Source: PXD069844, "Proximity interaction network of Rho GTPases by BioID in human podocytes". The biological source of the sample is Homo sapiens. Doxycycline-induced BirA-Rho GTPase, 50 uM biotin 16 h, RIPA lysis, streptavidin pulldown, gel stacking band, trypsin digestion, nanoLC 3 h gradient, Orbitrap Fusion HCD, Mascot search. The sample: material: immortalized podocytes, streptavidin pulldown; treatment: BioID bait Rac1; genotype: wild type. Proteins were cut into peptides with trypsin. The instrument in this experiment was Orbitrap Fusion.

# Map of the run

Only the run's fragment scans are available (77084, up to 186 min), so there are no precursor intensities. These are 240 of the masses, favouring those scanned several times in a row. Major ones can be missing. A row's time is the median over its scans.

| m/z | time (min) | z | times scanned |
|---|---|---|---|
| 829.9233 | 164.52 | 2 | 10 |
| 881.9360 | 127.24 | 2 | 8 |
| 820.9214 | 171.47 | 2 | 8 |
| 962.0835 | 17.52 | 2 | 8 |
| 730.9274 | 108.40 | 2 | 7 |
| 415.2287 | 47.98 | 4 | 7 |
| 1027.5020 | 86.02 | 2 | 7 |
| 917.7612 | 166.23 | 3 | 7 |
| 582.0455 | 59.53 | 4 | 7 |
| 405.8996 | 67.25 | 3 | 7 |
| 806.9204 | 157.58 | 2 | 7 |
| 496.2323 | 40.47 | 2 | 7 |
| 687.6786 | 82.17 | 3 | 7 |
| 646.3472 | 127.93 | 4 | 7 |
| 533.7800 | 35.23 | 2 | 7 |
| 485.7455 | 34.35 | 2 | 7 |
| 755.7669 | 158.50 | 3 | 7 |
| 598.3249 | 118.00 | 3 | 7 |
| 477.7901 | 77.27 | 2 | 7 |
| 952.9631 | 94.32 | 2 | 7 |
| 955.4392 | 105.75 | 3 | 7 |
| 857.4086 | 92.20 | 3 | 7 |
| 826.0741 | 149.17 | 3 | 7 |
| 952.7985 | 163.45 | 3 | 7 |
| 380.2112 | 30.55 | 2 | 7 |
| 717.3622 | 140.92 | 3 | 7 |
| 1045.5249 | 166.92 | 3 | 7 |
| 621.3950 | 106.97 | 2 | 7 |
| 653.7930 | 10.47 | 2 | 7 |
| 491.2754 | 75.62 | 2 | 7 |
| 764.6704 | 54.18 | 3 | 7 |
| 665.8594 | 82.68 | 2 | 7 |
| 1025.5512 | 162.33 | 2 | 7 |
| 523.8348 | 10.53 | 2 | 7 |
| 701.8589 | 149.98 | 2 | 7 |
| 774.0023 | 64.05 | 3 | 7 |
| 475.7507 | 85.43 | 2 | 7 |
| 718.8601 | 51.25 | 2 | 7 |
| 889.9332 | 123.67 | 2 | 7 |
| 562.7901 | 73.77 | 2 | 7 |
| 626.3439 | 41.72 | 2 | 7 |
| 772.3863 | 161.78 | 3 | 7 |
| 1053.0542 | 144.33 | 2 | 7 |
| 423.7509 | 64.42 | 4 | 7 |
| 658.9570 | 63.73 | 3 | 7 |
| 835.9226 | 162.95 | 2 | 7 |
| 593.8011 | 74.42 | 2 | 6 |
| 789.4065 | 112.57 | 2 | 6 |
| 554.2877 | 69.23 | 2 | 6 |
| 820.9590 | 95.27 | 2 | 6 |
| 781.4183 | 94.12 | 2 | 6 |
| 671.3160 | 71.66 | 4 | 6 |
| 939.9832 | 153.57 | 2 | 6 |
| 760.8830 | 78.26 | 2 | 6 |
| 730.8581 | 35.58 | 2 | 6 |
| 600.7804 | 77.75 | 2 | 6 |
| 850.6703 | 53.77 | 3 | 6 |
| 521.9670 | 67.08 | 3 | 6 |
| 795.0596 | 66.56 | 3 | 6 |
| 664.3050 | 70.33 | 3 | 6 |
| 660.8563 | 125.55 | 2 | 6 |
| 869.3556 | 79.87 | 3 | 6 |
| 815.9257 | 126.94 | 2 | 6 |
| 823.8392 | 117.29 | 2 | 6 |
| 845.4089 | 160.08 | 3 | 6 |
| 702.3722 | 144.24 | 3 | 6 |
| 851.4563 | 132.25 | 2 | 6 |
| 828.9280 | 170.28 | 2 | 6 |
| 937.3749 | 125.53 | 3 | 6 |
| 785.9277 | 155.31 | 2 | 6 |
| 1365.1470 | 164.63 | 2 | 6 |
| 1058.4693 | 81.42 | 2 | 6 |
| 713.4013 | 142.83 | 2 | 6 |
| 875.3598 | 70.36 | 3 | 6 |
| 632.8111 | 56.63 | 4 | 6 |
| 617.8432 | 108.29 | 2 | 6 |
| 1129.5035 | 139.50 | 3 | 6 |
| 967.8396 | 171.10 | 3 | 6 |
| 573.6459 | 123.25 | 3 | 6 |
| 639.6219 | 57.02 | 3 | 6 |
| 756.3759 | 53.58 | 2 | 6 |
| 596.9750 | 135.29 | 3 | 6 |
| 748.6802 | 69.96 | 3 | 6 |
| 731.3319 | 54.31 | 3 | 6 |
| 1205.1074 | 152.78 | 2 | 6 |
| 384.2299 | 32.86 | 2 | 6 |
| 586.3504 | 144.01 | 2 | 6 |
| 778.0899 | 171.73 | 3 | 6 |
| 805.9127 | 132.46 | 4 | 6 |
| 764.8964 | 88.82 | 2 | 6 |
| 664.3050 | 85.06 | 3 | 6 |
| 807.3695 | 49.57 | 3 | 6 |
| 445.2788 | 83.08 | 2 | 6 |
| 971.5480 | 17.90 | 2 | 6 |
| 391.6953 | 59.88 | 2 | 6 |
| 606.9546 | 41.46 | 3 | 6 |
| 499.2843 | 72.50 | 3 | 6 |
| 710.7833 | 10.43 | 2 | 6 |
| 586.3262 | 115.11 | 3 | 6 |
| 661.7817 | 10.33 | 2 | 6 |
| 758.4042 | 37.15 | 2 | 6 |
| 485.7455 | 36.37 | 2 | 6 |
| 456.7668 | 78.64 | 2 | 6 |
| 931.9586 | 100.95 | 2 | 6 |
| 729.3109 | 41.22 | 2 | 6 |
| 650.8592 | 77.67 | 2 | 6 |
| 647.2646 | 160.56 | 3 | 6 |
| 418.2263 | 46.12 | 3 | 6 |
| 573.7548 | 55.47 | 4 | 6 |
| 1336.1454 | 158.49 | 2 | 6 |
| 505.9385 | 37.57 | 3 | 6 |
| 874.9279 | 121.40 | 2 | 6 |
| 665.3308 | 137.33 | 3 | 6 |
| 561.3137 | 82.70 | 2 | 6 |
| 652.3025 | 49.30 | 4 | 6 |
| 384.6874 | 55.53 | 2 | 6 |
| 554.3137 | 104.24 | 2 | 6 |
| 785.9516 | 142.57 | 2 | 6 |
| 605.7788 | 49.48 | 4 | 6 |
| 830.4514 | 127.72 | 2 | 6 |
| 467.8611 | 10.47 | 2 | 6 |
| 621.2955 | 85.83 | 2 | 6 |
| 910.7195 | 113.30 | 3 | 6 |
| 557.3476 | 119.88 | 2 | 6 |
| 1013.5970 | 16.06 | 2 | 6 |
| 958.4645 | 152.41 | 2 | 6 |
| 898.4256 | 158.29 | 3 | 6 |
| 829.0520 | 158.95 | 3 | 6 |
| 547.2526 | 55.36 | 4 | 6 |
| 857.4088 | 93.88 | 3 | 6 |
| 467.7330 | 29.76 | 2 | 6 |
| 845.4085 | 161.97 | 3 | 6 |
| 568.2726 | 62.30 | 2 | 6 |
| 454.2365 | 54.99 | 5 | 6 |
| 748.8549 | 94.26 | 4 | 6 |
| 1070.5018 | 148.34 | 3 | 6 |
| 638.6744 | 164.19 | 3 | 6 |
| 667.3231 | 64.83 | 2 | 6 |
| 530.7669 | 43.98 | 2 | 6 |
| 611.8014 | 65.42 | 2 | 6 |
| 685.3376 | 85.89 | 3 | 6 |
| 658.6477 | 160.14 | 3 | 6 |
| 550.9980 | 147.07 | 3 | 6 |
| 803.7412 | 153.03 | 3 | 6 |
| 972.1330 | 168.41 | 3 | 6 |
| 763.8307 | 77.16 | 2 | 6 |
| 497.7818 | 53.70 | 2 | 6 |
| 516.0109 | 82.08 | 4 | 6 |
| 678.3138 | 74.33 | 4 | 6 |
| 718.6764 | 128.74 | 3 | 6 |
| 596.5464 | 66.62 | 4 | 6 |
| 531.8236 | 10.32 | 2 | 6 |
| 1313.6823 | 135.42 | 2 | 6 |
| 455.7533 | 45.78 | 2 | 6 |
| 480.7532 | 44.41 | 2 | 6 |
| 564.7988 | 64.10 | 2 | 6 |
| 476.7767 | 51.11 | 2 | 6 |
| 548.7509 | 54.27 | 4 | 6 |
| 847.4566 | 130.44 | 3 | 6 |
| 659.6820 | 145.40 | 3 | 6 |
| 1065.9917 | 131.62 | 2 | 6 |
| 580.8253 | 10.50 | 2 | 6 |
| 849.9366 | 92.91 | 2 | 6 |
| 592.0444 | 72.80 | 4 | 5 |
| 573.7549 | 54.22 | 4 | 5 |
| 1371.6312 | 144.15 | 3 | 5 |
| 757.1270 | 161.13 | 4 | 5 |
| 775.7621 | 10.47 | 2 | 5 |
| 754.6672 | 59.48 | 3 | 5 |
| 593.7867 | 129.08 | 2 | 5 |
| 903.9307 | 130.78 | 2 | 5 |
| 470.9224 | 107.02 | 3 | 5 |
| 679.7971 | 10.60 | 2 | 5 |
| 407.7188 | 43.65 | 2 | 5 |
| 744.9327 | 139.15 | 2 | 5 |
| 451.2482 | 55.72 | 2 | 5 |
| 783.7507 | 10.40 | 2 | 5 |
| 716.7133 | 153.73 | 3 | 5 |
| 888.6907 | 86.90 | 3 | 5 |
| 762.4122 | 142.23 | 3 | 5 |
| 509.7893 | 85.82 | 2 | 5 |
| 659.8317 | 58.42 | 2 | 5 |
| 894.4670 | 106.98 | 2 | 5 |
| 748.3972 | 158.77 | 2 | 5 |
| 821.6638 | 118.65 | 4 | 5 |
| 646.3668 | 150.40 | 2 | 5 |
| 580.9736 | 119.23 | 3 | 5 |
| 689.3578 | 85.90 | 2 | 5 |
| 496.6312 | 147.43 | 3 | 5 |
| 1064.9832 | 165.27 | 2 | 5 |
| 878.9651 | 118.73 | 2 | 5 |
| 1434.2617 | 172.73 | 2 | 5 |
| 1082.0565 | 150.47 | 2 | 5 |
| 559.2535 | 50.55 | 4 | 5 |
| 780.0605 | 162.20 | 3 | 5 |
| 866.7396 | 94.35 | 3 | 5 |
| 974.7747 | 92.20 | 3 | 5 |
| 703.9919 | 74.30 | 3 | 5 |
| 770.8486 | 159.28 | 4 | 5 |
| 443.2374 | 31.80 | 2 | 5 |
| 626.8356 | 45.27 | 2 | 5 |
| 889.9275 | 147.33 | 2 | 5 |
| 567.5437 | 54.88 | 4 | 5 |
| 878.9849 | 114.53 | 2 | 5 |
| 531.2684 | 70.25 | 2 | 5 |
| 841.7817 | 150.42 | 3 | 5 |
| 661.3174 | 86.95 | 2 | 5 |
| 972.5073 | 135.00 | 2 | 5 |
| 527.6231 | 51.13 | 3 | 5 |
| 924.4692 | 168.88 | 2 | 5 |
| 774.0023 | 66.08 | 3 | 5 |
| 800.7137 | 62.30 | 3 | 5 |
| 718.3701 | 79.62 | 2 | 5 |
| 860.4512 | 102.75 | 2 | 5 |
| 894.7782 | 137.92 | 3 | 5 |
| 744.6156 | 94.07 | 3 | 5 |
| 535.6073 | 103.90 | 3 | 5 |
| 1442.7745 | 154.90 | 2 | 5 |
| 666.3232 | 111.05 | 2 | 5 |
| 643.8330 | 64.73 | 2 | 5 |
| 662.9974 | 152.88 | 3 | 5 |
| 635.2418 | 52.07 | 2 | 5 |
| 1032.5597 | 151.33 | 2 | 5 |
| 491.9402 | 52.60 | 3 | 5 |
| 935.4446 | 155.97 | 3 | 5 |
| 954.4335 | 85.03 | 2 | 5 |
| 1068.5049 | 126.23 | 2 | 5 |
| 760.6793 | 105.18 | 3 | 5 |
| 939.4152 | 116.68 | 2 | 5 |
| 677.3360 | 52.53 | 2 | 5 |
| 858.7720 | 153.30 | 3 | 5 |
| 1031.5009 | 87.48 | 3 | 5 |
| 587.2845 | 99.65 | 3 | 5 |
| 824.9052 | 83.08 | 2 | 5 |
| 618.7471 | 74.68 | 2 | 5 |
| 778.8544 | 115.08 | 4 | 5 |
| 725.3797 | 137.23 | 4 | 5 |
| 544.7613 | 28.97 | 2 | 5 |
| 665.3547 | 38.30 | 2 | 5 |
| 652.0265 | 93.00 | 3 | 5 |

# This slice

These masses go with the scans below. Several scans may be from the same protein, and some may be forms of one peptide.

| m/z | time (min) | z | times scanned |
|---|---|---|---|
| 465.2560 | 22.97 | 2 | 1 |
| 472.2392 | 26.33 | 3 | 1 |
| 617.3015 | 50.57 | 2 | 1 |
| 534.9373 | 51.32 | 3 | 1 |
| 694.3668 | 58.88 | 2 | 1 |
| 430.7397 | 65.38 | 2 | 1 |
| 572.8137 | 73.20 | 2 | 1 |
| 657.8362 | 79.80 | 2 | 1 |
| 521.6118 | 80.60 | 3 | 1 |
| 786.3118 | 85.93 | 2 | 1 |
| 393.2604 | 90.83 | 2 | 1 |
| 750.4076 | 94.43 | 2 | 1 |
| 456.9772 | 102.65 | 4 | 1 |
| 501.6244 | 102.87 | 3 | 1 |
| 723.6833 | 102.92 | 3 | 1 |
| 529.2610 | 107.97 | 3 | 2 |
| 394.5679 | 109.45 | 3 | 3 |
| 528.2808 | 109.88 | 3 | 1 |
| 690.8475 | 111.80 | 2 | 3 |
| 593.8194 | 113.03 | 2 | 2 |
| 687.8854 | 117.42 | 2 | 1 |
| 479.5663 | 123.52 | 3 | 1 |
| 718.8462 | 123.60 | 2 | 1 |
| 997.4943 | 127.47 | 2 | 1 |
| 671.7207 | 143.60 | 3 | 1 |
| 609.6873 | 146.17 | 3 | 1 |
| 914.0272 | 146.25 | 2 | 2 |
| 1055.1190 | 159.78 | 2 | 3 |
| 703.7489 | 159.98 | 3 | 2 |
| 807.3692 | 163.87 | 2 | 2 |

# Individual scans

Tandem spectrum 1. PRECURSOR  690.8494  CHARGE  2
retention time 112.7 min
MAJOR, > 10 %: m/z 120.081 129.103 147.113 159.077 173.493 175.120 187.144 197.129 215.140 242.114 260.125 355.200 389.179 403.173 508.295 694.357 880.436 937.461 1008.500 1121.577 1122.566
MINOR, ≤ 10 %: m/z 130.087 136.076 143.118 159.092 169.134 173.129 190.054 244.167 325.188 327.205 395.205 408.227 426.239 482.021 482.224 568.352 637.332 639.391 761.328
Peptide matches: {"SATLAGWGELYGR": "99%"}
Annotated peaks: 136.076 = imm. Y; 159.077 = b2; 159.092 = imm. W; 175.120 = y1; 187.144 = internal TL-CO; 197.129 = internal TL-H2O; 215.140 = internal TL; 242.114 = b3-H2O; 260.125 = b3; 355.200 = b4-H2O; 395.205 = y3; 426.239 = b5-H2O; 508.295 = y4; 637.332 = y5; 694.357 = y6; 880.436 = y7; 937.461 = y8; 1008.500 = y9; 1121.577 = y10

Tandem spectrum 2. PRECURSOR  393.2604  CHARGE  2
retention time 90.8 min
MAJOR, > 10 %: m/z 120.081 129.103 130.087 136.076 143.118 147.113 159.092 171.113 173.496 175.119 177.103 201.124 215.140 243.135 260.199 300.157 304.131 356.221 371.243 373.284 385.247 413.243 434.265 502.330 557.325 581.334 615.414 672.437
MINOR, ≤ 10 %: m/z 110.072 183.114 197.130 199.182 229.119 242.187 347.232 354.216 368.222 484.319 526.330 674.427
Peptide matches: {"IGIEIIK": "95%"}
Annotated peaks: 129.103 = y1-H2O; 130.087 = y1-NH3; 143.118 = a2; 147.113 = y1; 171.113 = b2; 215.140 = internal IE-CO; 242.187 = y2-H2O; 243.135 = internal IE; 260.199 = y2; 300.157 = internal GIE; 356.221 = internal IEI; 373.284 = y3; 385.247 = a4; 413.243 = b4; 484.319 = y4-H2O; 502.330 = y4; 526.330 = b5; 615.414 = y5; 672.437 = y6

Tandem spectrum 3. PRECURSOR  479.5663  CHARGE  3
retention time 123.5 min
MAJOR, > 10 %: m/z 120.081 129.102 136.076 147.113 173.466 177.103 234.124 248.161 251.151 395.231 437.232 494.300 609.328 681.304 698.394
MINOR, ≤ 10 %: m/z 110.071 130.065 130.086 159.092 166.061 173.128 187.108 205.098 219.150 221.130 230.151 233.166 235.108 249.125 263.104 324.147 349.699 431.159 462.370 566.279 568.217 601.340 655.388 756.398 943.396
Peptide matches: {"LHWEDFDVFTK": "99%"}
Annotated peaks: 110.071 = imm. H; 120.081 = imm. F; 129.102 = y1-H2O; 130.086 = y1-NH3; 147.113 = y1; 159.092 = imm. W; 221.130 = internal FT-CO; 230.151 = y2-H2O; 235.108 = internal DF-CO; 248.161 = y2; 249.125 = internal FT; 251.151 = b2; 263.104 = internal DF; 324.147 = internal HW; 395.231 = y3; 431.159 = internal WED; 437.232 = b3; 494.300 = y4; 566.279 = b4; 568.217 = internal HWED; 609.328 = y5; 681.304 = b5; 756.398 = y6; 943.396 = b7

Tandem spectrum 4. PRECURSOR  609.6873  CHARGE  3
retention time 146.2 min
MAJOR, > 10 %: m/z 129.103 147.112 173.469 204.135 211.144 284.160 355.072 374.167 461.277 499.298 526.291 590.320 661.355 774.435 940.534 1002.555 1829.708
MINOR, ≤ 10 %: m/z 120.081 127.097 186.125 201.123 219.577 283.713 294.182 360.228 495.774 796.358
Peptide matches: {"LSTLPITVDILAETGVGK": "99%"}
Annotated peaks: 129.103 = y1-H2O; 147.112 = y1; 186.125 = y2-H2O; 201.123 = b2; 204.135 = y2; 284.160 = b3-H2O; 360.228 = y4; 461.277 = y5; 526.291 = internal PITVD; 590.320 = y6; 661.355 = y7; 774.435 = y8; 940.534 = b9; 1002.555 = y10

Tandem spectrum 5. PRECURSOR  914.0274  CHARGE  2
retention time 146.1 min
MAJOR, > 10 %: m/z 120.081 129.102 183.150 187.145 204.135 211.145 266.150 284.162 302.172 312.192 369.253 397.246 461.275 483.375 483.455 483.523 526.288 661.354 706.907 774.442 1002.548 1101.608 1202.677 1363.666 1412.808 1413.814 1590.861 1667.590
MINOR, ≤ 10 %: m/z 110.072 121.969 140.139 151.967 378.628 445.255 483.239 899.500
Same neutral mass as scan 4, at another charge and at about the same time. The peaks in common include scan 4's y2, y5, y7, y8 and y10.
Peptide matches: {"LSTLPITVDILAETGVGK": "99%"}
Annotated peaks: 129.102 = y1-H2O; 183.150 = internal LP-CO; 204.135 = y2; 211.145 = internal LP; 284.162 = b3-H2O; 302.172 = b3; 312.192 = internal TLP; 397.246 = b4-H2O; 461.275 = y5; 526.288 = internal PITVD; 661.354 = y7; 706.907 = y14++; 774.442 = y8; 1002.548 = y10; 1101.608 = y11; 1202.677 = y12; 1412.808 = y14; 1413.814 = y14 isotope

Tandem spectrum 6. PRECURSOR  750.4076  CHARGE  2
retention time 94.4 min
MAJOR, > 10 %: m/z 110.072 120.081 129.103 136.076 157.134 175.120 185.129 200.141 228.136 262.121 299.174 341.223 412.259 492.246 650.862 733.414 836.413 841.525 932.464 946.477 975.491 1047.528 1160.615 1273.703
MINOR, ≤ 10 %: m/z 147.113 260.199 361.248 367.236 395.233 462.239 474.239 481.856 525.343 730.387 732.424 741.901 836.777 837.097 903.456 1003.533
Peptide matches: {"ALLNLPGTQTSGEAK": "85%", "anything else": "15%"}
Annotated peaks: 129.103 = y1-H2O; 147.113 = y1; 157.134 = a2; 185.129 = b2; 200.141 = y2-H2O; 341.223 = internal LLN; 395.233 = b4-NH3; 412.259 = b4; 525.343 = b5; 741.901 = p-NH3++; 975.491 = y10

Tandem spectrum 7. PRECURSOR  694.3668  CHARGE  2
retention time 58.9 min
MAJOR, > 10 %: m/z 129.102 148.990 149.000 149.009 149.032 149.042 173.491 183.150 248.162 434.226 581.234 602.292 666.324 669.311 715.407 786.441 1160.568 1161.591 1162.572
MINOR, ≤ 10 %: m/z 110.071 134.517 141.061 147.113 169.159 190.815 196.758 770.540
Peptide matches: {"KVC(cm)NVAPIAGETK": "99%"}
Annotated peaks: 129.102 = y1-H2O; 147.113 = y1; 248.162 = y2; 434.226 = y4; 602.292 = b5; 715.407 = y7; 786.441 = y8; 1160.568 = y11

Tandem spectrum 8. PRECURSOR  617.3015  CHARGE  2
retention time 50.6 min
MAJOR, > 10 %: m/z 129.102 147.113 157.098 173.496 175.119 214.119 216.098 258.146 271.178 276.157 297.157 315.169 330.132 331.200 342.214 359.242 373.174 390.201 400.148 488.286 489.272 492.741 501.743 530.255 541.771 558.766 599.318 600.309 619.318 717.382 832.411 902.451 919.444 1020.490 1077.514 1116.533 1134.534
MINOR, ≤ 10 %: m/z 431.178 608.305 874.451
Peptide matches: {"VGGTSDVEVNEK": "99%"}
Annotated peaks: 129.102 = a2; 147.113 = y1; 157.098 = b2; 214.119 = b3; 216.098 = internal GGT; 258.146 = y2-H2O; 276.157 = y2; 297.157 = b4-H2O; 315.169 = b4; 373.174 = y3-NH3; 390.201 = y3; 431.178 = internal SDVE; 489.272 = y4; 501.743 = y9-H2O++; 530.255 = y10-H2O++; 558.766 = y11-H2O++; 600.309 = y5-H2O; 608.305 = p-H2O++; 717.382 = y6; 832.411 = y7; 919.444 = y8; 1020.490 = y9; 1077.514 = y10; 1116.533 = y11-H2O; 1134.534 = y11

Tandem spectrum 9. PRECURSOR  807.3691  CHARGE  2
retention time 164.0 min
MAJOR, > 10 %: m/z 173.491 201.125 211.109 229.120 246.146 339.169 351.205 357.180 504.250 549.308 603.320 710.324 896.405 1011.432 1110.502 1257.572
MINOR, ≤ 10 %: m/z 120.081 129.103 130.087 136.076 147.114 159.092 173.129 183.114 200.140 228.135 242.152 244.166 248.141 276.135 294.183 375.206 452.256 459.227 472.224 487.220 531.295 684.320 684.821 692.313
Peptide matches: {"(fo)-SIQFVDWC(cm)PTGFK": "80%", "S(fo)IQFVDWC(cm)PTGFK": "5%"}
Annotated peaks (top candidate): 120.081 = imm. F; 129.103 = y1-H2O; 130.087 = y1-NH3; 147.114 = y1; 159.092 = imm. W; 201.125 = a2; 211.109 = b2-H2O; 229.120 = b2; 242.152 = internal IQ; 248.141 = internal QF-CO; 276.135 = internal QF; 294.183 = y2; 339.169 = b3-H2O; 351.205 = y3; 357.180 = b3; 375.206 = internal QFV; 452.256 = y4; 487.220 = b4-NH3; 504.250 = b4; 531.295 = y5-H2O; 549.308 = y5; 603.320 = b5; 684.320 = y11-H2O++; 684.821 = y11-H2O++ isotope; 692.313 = y6-H2O; 710.324 = y6; 896.405 = y7; 1011.432 = y8; 1110.502 = y9; 1257.572 = y10

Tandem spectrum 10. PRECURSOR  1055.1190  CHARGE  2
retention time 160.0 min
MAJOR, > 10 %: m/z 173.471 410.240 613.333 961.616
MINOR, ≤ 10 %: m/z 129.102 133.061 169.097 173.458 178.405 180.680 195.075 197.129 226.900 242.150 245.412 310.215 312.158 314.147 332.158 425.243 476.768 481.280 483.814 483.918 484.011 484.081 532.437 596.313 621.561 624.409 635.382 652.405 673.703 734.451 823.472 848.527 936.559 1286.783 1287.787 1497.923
Peptide matches: {"KVPDVLPVLPDLPLPAIQAN": "90%"}
Annotated peaks: 133.061 = y1; 310.215 = internal VLP; 312.158 = internal VPD; 314.147 = y3-H2O; 332.158 = y3; 410.240 = internal PAIQ; 425.243 = internal PDVL; 481.280 = internal PAIQA; 613.333 = y6; 624.409 = a6; 635.382 = b6-NH3; 652.405 = b6; 823.472 = y8; 848.527 = b8; 936.559 = y9; 961.616 = b9; 1286.783 = b12; 1287.787 = b12 isotope

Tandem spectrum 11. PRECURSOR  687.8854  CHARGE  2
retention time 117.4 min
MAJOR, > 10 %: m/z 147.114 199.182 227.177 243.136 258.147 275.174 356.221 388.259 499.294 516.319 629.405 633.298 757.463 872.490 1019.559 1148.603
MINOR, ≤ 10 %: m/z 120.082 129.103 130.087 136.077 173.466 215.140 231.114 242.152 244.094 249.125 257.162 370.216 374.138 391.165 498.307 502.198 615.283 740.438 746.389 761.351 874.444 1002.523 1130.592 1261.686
Peptide matches: {"LLEFDQLQLQK": "99%"}
Annotated peaks: 120.082 = imm. F; 129.103 = y1-H2O; 130.087 = y1-NH3; 147.114 = y1; 199.182 = a2; 215.140 = internal LE-CO; 227.177 = b2; 242.152 = internal QL; 243.136 = internal LE; 244.094 = internal DQ; 257.162 = y2-H2O; 258.147 = y2-NH3; 275.174 = y2; 356.221 = b3; 388.259 = y3; 391.165 = internal FDQ; 498.307 = y4-H2O; 499.294 = y4-NH3; 516.319 = y4; 629.405 = y5; 740.438 = y6-NH3; 757.463 = y6; 872.490 = y7; 1019.559 = y8; 1130.592 = y9-H2O; 1148.603 = y9; 1261.686 = y10

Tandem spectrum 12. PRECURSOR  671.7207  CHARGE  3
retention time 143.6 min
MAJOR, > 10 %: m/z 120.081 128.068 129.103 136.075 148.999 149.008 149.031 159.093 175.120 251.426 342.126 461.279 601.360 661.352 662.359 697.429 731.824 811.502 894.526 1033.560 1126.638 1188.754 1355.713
Peptide matches: {"K(cm)LSTLPITVDILAETGVGK": "30%", "anything else": "70%"}
Annotated peaks: 129.103 = y1-H2O; 461.279 = y5; 601.360 = b5; 661.352 = y7; 811.502 = b7; 894.526 = b8-H2O; 1126.638 = b10

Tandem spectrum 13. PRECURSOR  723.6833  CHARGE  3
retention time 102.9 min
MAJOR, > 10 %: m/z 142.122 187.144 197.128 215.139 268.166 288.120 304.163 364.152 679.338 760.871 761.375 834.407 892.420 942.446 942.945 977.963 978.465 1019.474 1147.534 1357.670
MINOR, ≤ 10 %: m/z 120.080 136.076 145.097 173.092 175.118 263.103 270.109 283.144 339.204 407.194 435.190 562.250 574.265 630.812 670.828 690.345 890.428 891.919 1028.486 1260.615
Peptide matches: {"ITATDFYPLQEEAKEEER": "99%"}
Annotated peaks: 120.080 = imm. F; 136.076 = imm. Y; 145.097 = internal TA-CO; 173.092 = internal TA; 175.118 = y1; 187.144 = a2; 197.128 = b2-H2O; 215.139 = b2; 263.103 = internal DF; 268.166 = b3-H2O; 270.109 = internal ATD-H2O; 288.120 = internal ATD; 304.163 = y2; 339.204 = internal PLQ; 364.152 = internal TDF; 435.190 = internal ATDF; 562.250 = y4; 574.265 = y9++; 630.812 = y10++; 670.828 = y11-NH3++; 679.338 = y11++; 690.345 = y5; 760.871 = y12++; 761.375 = y6; 834.407 = y13++; 890.428 = y7; 891.919 = y14++; 892.420 = y14++ isotope; 942.446 = y15++; 942.945 = y15++ isotope; 977.963 = y16++; 978.465 = y16++ isotope; 1019.474 = y8; 1028.486 = y17++; 1147.534 = y9; 1260.615 = y10; 1357.670 = y11

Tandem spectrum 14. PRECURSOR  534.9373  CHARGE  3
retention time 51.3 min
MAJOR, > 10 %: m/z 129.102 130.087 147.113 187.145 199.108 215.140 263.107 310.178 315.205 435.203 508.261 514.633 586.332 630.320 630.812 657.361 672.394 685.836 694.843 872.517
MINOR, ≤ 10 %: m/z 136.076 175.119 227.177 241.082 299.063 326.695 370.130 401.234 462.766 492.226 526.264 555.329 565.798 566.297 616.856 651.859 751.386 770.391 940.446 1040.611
Peptide matches: {"TLEEDVDDRAPSKK": "90%"}
Annotated peaks: 129.102 = y1-H2O; 130.087 = y1-NH3; 147.113 = y1; 187.145 = a2; 215.140 = b2; 401.234 = y7++; 565.798 = y10++; 566.297 = y10++ isotope; 630.320 = y11++; 685.836 = y12-H2O++; 694.843 = y12++; 751.386 = y13++

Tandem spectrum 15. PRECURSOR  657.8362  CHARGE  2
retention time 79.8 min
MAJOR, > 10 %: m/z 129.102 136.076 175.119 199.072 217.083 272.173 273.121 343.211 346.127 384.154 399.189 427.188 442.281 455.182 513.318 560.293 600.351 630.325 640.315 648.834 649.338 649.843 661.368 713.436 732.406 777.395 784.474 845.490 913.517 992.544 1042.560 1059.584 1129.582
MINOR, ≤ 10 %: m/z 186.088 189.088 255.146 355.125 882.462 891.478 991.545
Peptide matches: {"GGASEEALSAVAPR": "99%"}
Annotated peaks: 175.119 = y1; 186.088 = b3; 189.088 = internal SE-CO; 199.072 = internal SE-H2O; 217.083 = internal SE; 255.146 = y2-NH3; 272.173 = y2; 273.121 = b4; 343.211 = y3; 346.127 = internal SEE; 384.154 = b5-H2O; 442.281 = y4; 513.318 = y5; 600.351 = y6; 648.834 = p-H2O++; 649.338 = p-H2O++ isotope; 649.843 = p-H2O++ 2nd isotope; 713.436 = y7; 784.474 = y8; 913.517 = y9; 1042.560 = y10

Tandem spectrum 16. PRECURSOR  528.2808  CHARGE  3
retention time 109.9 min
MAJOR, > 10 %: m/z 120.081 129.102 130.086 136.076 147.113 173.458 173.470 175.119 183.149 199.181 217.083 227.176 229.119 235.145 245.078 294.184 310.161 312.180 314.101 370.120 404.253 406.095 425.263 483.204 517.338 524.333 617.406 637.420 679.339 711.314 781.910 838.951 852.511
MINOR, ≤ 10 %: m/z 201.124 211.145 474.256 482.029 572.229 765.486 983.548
Peptide matches: {"LIDEC(cm)VSQIVLHR": "99%"}
Annotated peaks: 175.119 = y1; 199.181 = a2; 227.176 = b2; 312.180 = y2; 406.095 = internal DEC(cm); 425.263 = y3; 524.333 = y4; 637.420 = y5; 765.486 = y6; 852.511 = y7

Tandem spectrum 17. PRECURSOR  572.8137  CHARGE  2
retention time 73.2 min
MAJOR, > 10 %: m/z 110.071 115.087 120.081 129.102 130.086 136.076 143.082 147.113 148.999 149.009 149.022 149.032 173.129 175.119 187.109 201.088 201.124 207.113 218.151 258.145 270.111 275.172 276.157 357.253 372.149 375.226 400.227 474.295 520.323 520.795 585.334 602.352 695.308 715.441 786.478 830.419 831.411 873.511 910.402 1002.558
Peptide matches: {"AAESALQVVEK": "99%"}
Annotated peaks: 115.087 = a2; 129.102 = y1-H2O; 130.086 = y1-NH3; 143.082 = b2; 147.113 = y1; 201.088 = internal AE; 258.145 = y2-H2O; 276.157 = y2; 375.226 = y3; 474.295 = y4; 585.334 = y5-NH3; 602.352 = y5; 715.441 = y6; 786.478 = y7; 873.511 = y8; 1002.558 = y9

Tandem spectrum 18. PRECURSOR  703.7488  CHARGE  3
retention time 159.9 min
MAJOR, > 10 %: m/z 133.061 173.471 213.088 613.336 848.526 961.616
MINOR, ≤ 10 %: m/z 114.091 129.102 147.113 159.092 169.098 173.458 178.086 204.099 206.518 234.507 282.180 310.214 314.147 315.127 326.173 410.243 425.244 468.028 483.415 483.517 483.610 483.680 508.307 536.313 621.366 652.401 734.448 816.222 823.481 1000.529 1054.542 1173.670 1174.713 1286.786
The same neutral mass as scan 10, in a different charge state and at about the same time. Recurring here: that scan's b6, b8, b9, b12, y1, y6 and y8.
Peptide matches: {"KVPDVLPVLPDLPLPAIQAN": "90%"}
Annotated peaks: 133.061 = y1; 204.099 = y2; 282.180 = internal LPA; 310.214 = internal VLP; 314.147 = y3-H2O; 315.127 = y3-NH3; 326.173 = internal LPD; 410.243 = internal PAIQ; 425.244 = internal PDVL; 536.313 = internal PDLPL; 613.336 = y6; 621.366 = internal PDVLPV; 652.401 = b6; 823.481 = y8; 848.526 = b8; 961.616 = b9; 1173.670 = b11; 1286.786 = b12

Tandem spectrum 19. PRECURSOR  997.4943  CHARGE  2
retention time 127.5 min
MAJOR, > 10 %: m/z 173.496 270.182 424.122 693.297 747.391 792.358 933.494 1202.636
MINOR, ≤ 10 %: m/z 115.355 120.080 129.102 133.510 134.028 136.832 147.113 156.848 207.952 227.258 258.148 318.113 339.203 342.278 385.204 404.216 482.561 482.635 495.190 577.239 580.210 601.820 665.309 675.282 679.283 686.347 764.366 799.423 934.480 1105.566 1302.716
Peptide matches: {"LGVC(cm)FDVPTASVTEIQEK": "90%"}
Annotated peaks: 120.080 = imm. F; 129.102 = y1-H2O; 147.113 = y1; 258.148 = y2-H2O; 270.182 = b3; 318.113 = internal GVC(cm); 404.216 = y3; 424.122 = internal C(cm)FD; 601.820 = y11++; 675.282 = b6-H2O; 693.297 = b6; 747.391 = y6; 764.366 = a7; 792.358 = b7; 933.494 = y8; 1105.566 = y10; 1202.636 = y11

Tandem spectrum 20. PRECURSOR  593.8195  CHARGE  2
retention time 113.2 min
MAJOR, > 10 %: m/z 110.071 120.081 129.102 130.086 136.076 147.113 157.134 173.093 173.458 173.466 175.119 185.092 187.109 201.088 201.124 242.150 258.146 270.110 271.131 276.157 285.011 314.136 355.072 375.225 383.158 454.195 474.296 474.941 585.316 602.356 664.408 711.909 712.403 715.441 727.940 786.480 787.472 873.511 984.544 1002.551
Compared with scan 17, this peptide measures about 42.01 Da heavier. Recurring here: scan 17's y2, y3, y4, y5, y6, y7, y8 and y9. Shifted by that mass: that scan's b2 to 185.092.
Peptide matches: {"(ac)-AAESALQVVEK": "99%"}
Annotated peaks: 129.102 = y1-H2O; 130.086 = y1-NH3; 147.113 = y1; 173.093 = internal AE-CO; 185.092 = b2; 201.088 = internal AE; 242.150 = internal LQ; 258.146 = y2-H2O; 276.157 = y2; 314.136 = b3; 375.225 = y3; 383.158 = b4-H2O; 454.195 = b5-H2O; 474.296 = y4; 585.316 = p-NH3++; 602.356 = y5; 715.441 = y6; 786.480 = y7; 873.511 = y8; 984.544 = y9-H2O; 1002.551 = y9

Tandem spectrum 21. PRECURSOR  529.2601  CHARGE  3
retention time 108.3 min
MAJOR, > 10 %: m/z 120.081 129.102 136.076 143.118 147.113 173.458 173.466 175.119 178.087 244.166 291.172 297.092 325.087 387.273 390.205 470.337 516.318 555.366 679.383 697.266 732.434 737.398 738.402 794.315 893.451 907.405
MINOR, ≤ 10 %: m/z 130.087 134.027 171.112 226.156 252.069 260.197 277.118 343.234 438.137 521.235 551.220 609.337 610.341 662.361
Peptide matches: {"C(cm)TYRDPLYEIVR": "99%"}
Annotated peaks: 134.027 = a1; 136.076 = imm. Y; 175.119 = y1; 387.273 = y3; 516.318 = y4; 662.361 = y10++; 679.383 = y5; 697.266 = b5; 794.315 = b6; 907.405 = b7

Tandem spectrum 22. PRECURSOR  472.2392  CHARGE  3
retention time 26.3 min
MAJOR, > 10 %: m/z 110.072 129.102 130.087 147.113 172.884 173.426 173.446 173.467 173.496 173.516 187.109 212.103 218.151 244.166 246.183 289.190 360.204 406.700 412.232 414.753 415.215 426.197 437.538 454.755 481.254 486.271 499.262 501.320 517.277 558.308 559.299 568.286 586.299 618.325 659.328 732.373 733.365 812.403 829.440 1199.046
Peptide matches: {"RPSASSPNNNTAAK": "99%"}
Annotated peaks: 129.102 = y1-H2O; 130.087 = y1-NH3; 147.113 = y1; 187.109 = y4-NH3++; 218.151 = y2; 289.190 = y3; 406.700 = y8-NH3++; 412.232 = b4; 415.215 = y8++; 481.254 = b5-H2O; 486.271 = y5-H2O; 499.262 = b5; 558.308 = a6; 568.286 = b6-H2O; 586.299 = b6; 618.325 = y6; 732.373 = y7; 812.403 = y8-NH3

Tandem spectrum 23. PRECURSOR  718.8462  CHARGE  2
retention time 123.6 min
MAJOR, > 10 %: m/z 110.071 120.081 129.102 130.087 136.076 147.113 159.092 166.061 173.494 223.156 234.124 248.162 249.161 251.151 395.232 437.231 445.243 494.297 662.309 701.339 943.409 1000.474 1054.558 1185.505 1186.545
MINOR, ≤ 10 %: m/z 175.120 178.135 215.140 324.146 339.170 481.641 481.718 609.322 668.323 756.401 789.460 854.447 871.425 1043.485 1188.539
Same neutral mass as scan 3, at another charge and at about the same time. Recurring here: that scan's b3, b7, y1, y2, y3, y4, y5 and y6.
Peptide matches: {"LHWEDFDVFTK": "99%"}
Annotated peaks: 110.071 = imm. H; 120.081 = imm. F; 129.102 = y1-H2O; 130.087 = y1-NH3; 147.113 = y1; 159.092 = imm. W; 223.156 = a2; 248.162 = y2; 251.151 = b2; 324.146 = internal HW; 395.232 = y3; 437.231 = b3; 494.297 = y4; 609.322 = y5; 662.309 = y10++; 756.401 = y6; 871.425 = y7; 943.409 = b7; 1000.474 = y8; 1186.545 = y9

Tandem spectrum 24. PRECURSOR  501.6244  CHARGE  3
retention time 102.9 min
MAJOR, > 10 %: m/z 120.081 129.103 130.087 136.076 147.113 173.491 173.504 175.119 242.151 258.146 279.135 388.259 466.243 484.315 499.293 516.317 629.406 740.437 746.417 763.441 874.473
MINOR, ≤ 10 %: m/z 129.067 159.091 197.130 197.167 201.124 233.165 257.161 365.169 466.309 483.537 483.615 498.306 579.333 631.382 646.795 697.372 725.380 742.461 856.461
Relative to scan 11, the neutral mass is about 128.10 Da heavier. The peaks in common include that scan's y1, y3, y4 and y5. Moved by the same mass: scan 11's b3 to 484.315 (b4 here).
Peptide matches: {"KLLEFDQLQLQK": "99%"}
Annotated peaks: 120.081 = imm. F; 129.103 = y1-H2O; 130.087 = y1-NH3; 147.113 = y1; 257.161 = y2-H2O; 258.146 = y2-NH3; 388.259 = y3; 466.309 = b4-H2O; 484.315 = b4; 498.306 = y4-H2O; 499.293 = y4-NH3; 516.317 = y4; 629.406 = y5; 631.382 = b5; 740.437 = y6-NH3; 746.417 = b6; 856.461 = b7-H2O; 874.473 = b7

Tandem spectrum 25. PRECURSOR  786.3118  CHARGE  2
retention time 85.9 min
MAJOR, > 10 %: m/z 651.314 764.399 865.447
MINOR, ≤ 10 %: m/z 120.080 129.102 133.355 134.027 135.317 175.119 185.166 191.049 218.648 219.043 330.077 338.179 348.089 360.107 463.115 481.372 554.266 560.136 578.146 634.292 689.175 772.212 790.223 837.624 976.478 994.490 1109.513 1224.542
Peptide matches: {"C(cm)GEDDETIPSEYR": "99%"}
Annotated peaks: 134.027 = a1; 175.119 = y1; 191.049 = a2; 219.043 = b2; 330.077 = b3-H2O; 338.179 = y2; 348.089 = b3; 360.107 = internal EDD; 463.115 = b4; 554.266 = y4; 560.136 = b5-H2O; 578.146 = b5; 634.292 = y5-NH3; 651.314 = y5; 689.175 = b6-H2O; 764.399 = y6; 790.223 = b7-H2O; 865.447 = y7; 976.478 = y8-H2O; 994.490 = y8; 1109.513 = y9; 1224.542 = y10

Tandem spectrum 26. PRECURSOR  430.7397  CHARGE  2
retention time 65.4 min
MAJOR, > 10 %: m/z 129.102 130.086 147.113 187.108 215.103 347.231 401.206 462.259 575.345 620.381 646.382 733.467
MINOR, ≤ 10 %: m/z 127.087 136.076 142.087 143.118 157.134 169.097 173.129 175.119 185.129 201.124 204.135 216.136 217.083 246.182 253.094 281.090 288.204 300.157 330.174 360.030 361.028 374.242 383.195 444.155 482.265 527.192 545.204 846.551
Peptide matches: {"DVAIDTVK": "99%"}
Annotated peaks: 129.102 = y1-H2O; 130.086 = y1-NH3; 147.113 = y1; 157.134 = internal AI-CO; 173.129 = internal TV-CO; 185.129 = internal AI; 187.108 = a2; 201.124 = internal TV; 215.103 = b2; 217.083 = internal DT; 246.182 = y2; 300.157 = internal AID; 347.231 = y3; 401.206 = internal AIDT; 462.259 = y4; 575.345 = y5; 646.382 = y6

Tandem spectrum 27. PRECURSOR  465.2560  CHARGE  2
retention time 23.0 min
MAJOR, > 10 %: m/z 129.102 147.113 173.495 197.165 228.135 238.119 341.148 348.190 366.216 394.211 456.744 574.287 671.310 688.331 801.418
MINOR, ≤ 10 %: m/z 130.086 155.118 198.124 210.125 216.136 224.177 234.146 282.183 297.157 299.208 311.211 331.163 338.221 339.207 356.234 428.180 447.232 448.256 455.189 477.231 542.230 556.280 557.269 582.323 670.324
Peptide matches: {"KINPENSK": "99%"}
Annotated peaks: 129.102 = y1-H2O; 130.086 = y1-NH3; 147.113 = y1; 216.136 = y2-H2O; 224.177 = b2-H2O; 228.135 = internal IN; 234.146 = y2; 331.163 = y3-NH3; 338.221 = b3-H2O; 339.207 = b3-NH3; 341.148 = internal NPE; 348.190 = y3; 356.234 = b3; 428.180 = internal PENS; 455.189 = internal NPEN; 456.744 = p-NH3++; 477.231 = y4; 556.280 = y5-H2O; 557.269 = y5-NH3; 574.287 = y5; 582.323 = b5; 670.324 = y6-H2O; 671.310 = y6-NH3; 688.331 = y6; 801.418 = y7

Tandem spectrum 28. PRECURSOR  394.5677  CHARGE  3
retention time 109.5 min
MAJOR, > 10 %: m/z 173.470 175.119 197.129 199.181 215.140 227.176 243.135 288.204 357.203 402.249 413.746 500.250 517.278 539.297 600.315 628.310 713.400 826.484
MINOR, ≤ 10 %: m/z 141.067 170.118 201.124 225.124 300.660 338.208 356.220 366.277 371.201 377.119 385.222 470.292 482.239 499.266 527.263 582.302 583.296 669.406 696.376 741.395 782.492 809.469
Peptide matches: unassigned

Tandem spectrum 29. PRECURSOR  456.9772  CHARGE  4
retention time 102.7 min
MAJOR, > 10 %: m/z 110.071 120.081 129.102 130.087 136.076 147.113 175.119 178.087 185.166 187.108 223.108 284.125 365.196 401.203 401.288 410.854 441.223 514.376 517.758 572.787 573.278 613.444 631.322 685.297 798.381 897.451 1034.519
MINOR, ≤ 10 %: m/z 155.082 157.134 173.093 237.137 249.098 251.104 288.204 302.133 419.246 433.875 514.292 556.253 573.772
Peptide matches: {"SYEALVQHVIEDHER": "99%"}
Annotated peaks: 110.071 = imm. H; 136.076 = imm. Y; 175.119 = y1; 223.108 = a2; 237.137 = internal HV; 251.104 = b2; 365.196 = internal VQH; 441.223 = y3; 517.758 = y8++; 556.253 = y4; 572.787 = y9-H2O++; 573.278 = y9-NH3++; 631.322 = y10++; 685.297 = y5; 798.381 = y6; 897.451 = y7; 1034.519 = y8

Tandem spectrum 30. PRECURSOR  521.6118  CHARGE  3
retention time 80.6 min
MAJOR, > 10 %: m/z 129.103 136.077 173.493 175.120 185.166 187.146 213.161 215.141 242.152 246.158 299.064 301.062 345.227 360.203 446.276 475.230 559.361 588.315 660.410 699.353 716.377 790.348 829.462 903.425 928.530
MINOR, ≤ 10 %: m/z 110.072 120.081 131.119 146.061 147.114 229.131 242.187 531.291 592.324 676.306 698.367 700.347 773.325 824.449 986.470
Peptide matches: {"IKGC(cm)TDNLTLTVAR": "99%"}
Annotated peaks: 175.120 = y1; 229.131 = y2-NH3; 242.187 = b2; 246.158 = y2; 345.227 = y3; 446.276 = y4; 559.361 = y5; 660.410 = y6; 676.306 = b6; 716.377 = y13-H2O++; 773.325 = b7-NH3; 790.348 = b7; 903.425 = b8; 986.470 = b9-H2O

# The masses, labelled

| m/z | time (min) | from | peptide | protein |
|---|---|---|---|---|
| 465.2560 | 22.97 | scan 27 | KINPENSK | NUDC |
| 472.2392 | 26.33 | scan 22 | RPSASSPNNNTAAK | PHF2 |
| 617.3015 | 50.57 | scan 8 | VGGTSDVEVNEK | HSPD1 |
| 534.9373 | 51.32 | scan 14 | TLEEDVDDRAPSKK | GNL2 |
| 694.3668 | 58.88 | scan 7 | KVC(cm)NVAPIAGETK | GNL2 |
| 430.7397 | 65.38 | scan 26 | DVAIDTVK | SYNJ2 |
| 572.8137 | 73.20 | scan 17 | AAESALQVVEK | ELOA |
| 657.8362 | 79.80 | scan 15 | GGASEEALSAVAPR | SYNJ2 |
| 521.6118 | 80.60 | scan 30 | IKGC(cm)TDNLTLTVAR | PDLIM1 |
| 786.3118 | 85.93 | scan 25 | C(cm)GEDDETIPSEYR | CAST (or a close relative) |
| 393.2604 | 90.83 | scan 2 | IGIEIIK | HSPD1 |
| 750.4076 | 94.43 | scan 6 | ALLNLPGTQTSGEAK | TOE1 |
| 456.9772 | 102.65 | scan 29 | SYEALVQHVIEDHER | ADNP |
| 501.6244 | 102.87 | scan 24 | KLLEFDQLQLQK | SYNJ2 |
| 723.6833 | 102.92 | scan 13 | ITATDFYPLQEEAKEEER | SYNJ2 |
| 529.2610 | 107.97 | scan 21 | C(cm)TYRDPLYEIVR | ADNP |
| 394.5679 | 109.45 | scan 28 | unlabelled | - |
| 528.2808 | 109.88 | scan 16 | LIDEC(cm)VSQIVLHR | DIAPH3 |
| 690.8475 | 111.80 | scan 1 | SATLAGWGELYGR | MTMR14 |
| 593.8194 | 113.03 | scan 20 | (ac)-AAESALQVVEK | ELOA |
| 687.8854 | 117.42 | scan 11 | LLEFDQLQLQK | SYNJ2 |
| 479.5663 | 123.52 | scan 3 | LHWEDFDVFTK | SYNJ2 |
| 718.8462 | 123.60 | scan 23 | LHWEDFDVFTK | SYNJ2 |
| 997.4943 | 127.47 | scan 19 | LGVC(cm)FDVPTASVTEIQEK | DDX21 |
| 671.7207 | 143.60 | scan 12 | K(cm)LSTLPITVDILAETGVGK (only a guess) | ELOA, if the peptide is right |
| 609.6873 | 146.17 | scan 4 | LSTLPITVDILAETGVGK | ELOA |
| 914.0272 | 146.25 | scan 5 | LSTLPITVDILAETGVGK | ELOA |
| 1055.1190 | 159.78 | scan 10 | KVPDVLPVLPDLPLPAIQAN | ELOA |
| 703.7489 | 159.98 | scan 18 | KVPDVLPVLPDLPLPAIQAN | ELOA |
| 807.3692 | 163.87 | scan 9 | (fo)-SIQFVDWC(cm)PTGFK (site uncertain) | TUBA1B (or a close relative) |

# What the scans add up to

- Scans 2 and 8: 2 peptides of 60 kDa heat shock protein, mitochondrial (HSPD1, P10809). These scans cover residues 406-417 and 463-469 of its 573 residues.
- Scans 3, 11, 13, 15, 23, 24 and 26: 6 peptides of Synaptojanin-2 (SYNJ2, O15056). These scans cover residues 99-116, 359-369, 648-655, 749-760 and 1188-1201 of its 1496 residues.
- Scans 4, 5, 10, 17, 18 and 20: 3 peptides of Elongin-A (ELOA, Q14241). These scans cover residues 2-12, 33-50 and 475-494 of its 772 residues. Scan 12 may belong here too.
- Scans 7 and 14: 2 peptides of Nucleolar GTP-binding protein 2 (GNL2, Q13823). These scans cover residues 334-346 and 642-655 of its 731 residues.
- Scans 21 and 29: 2 peptides of Activity-dependent neuroprotector homeobox protein (ADNP, Q9H2P0). These scans cover residues 170-181 and 232-246 of its 1102 residues.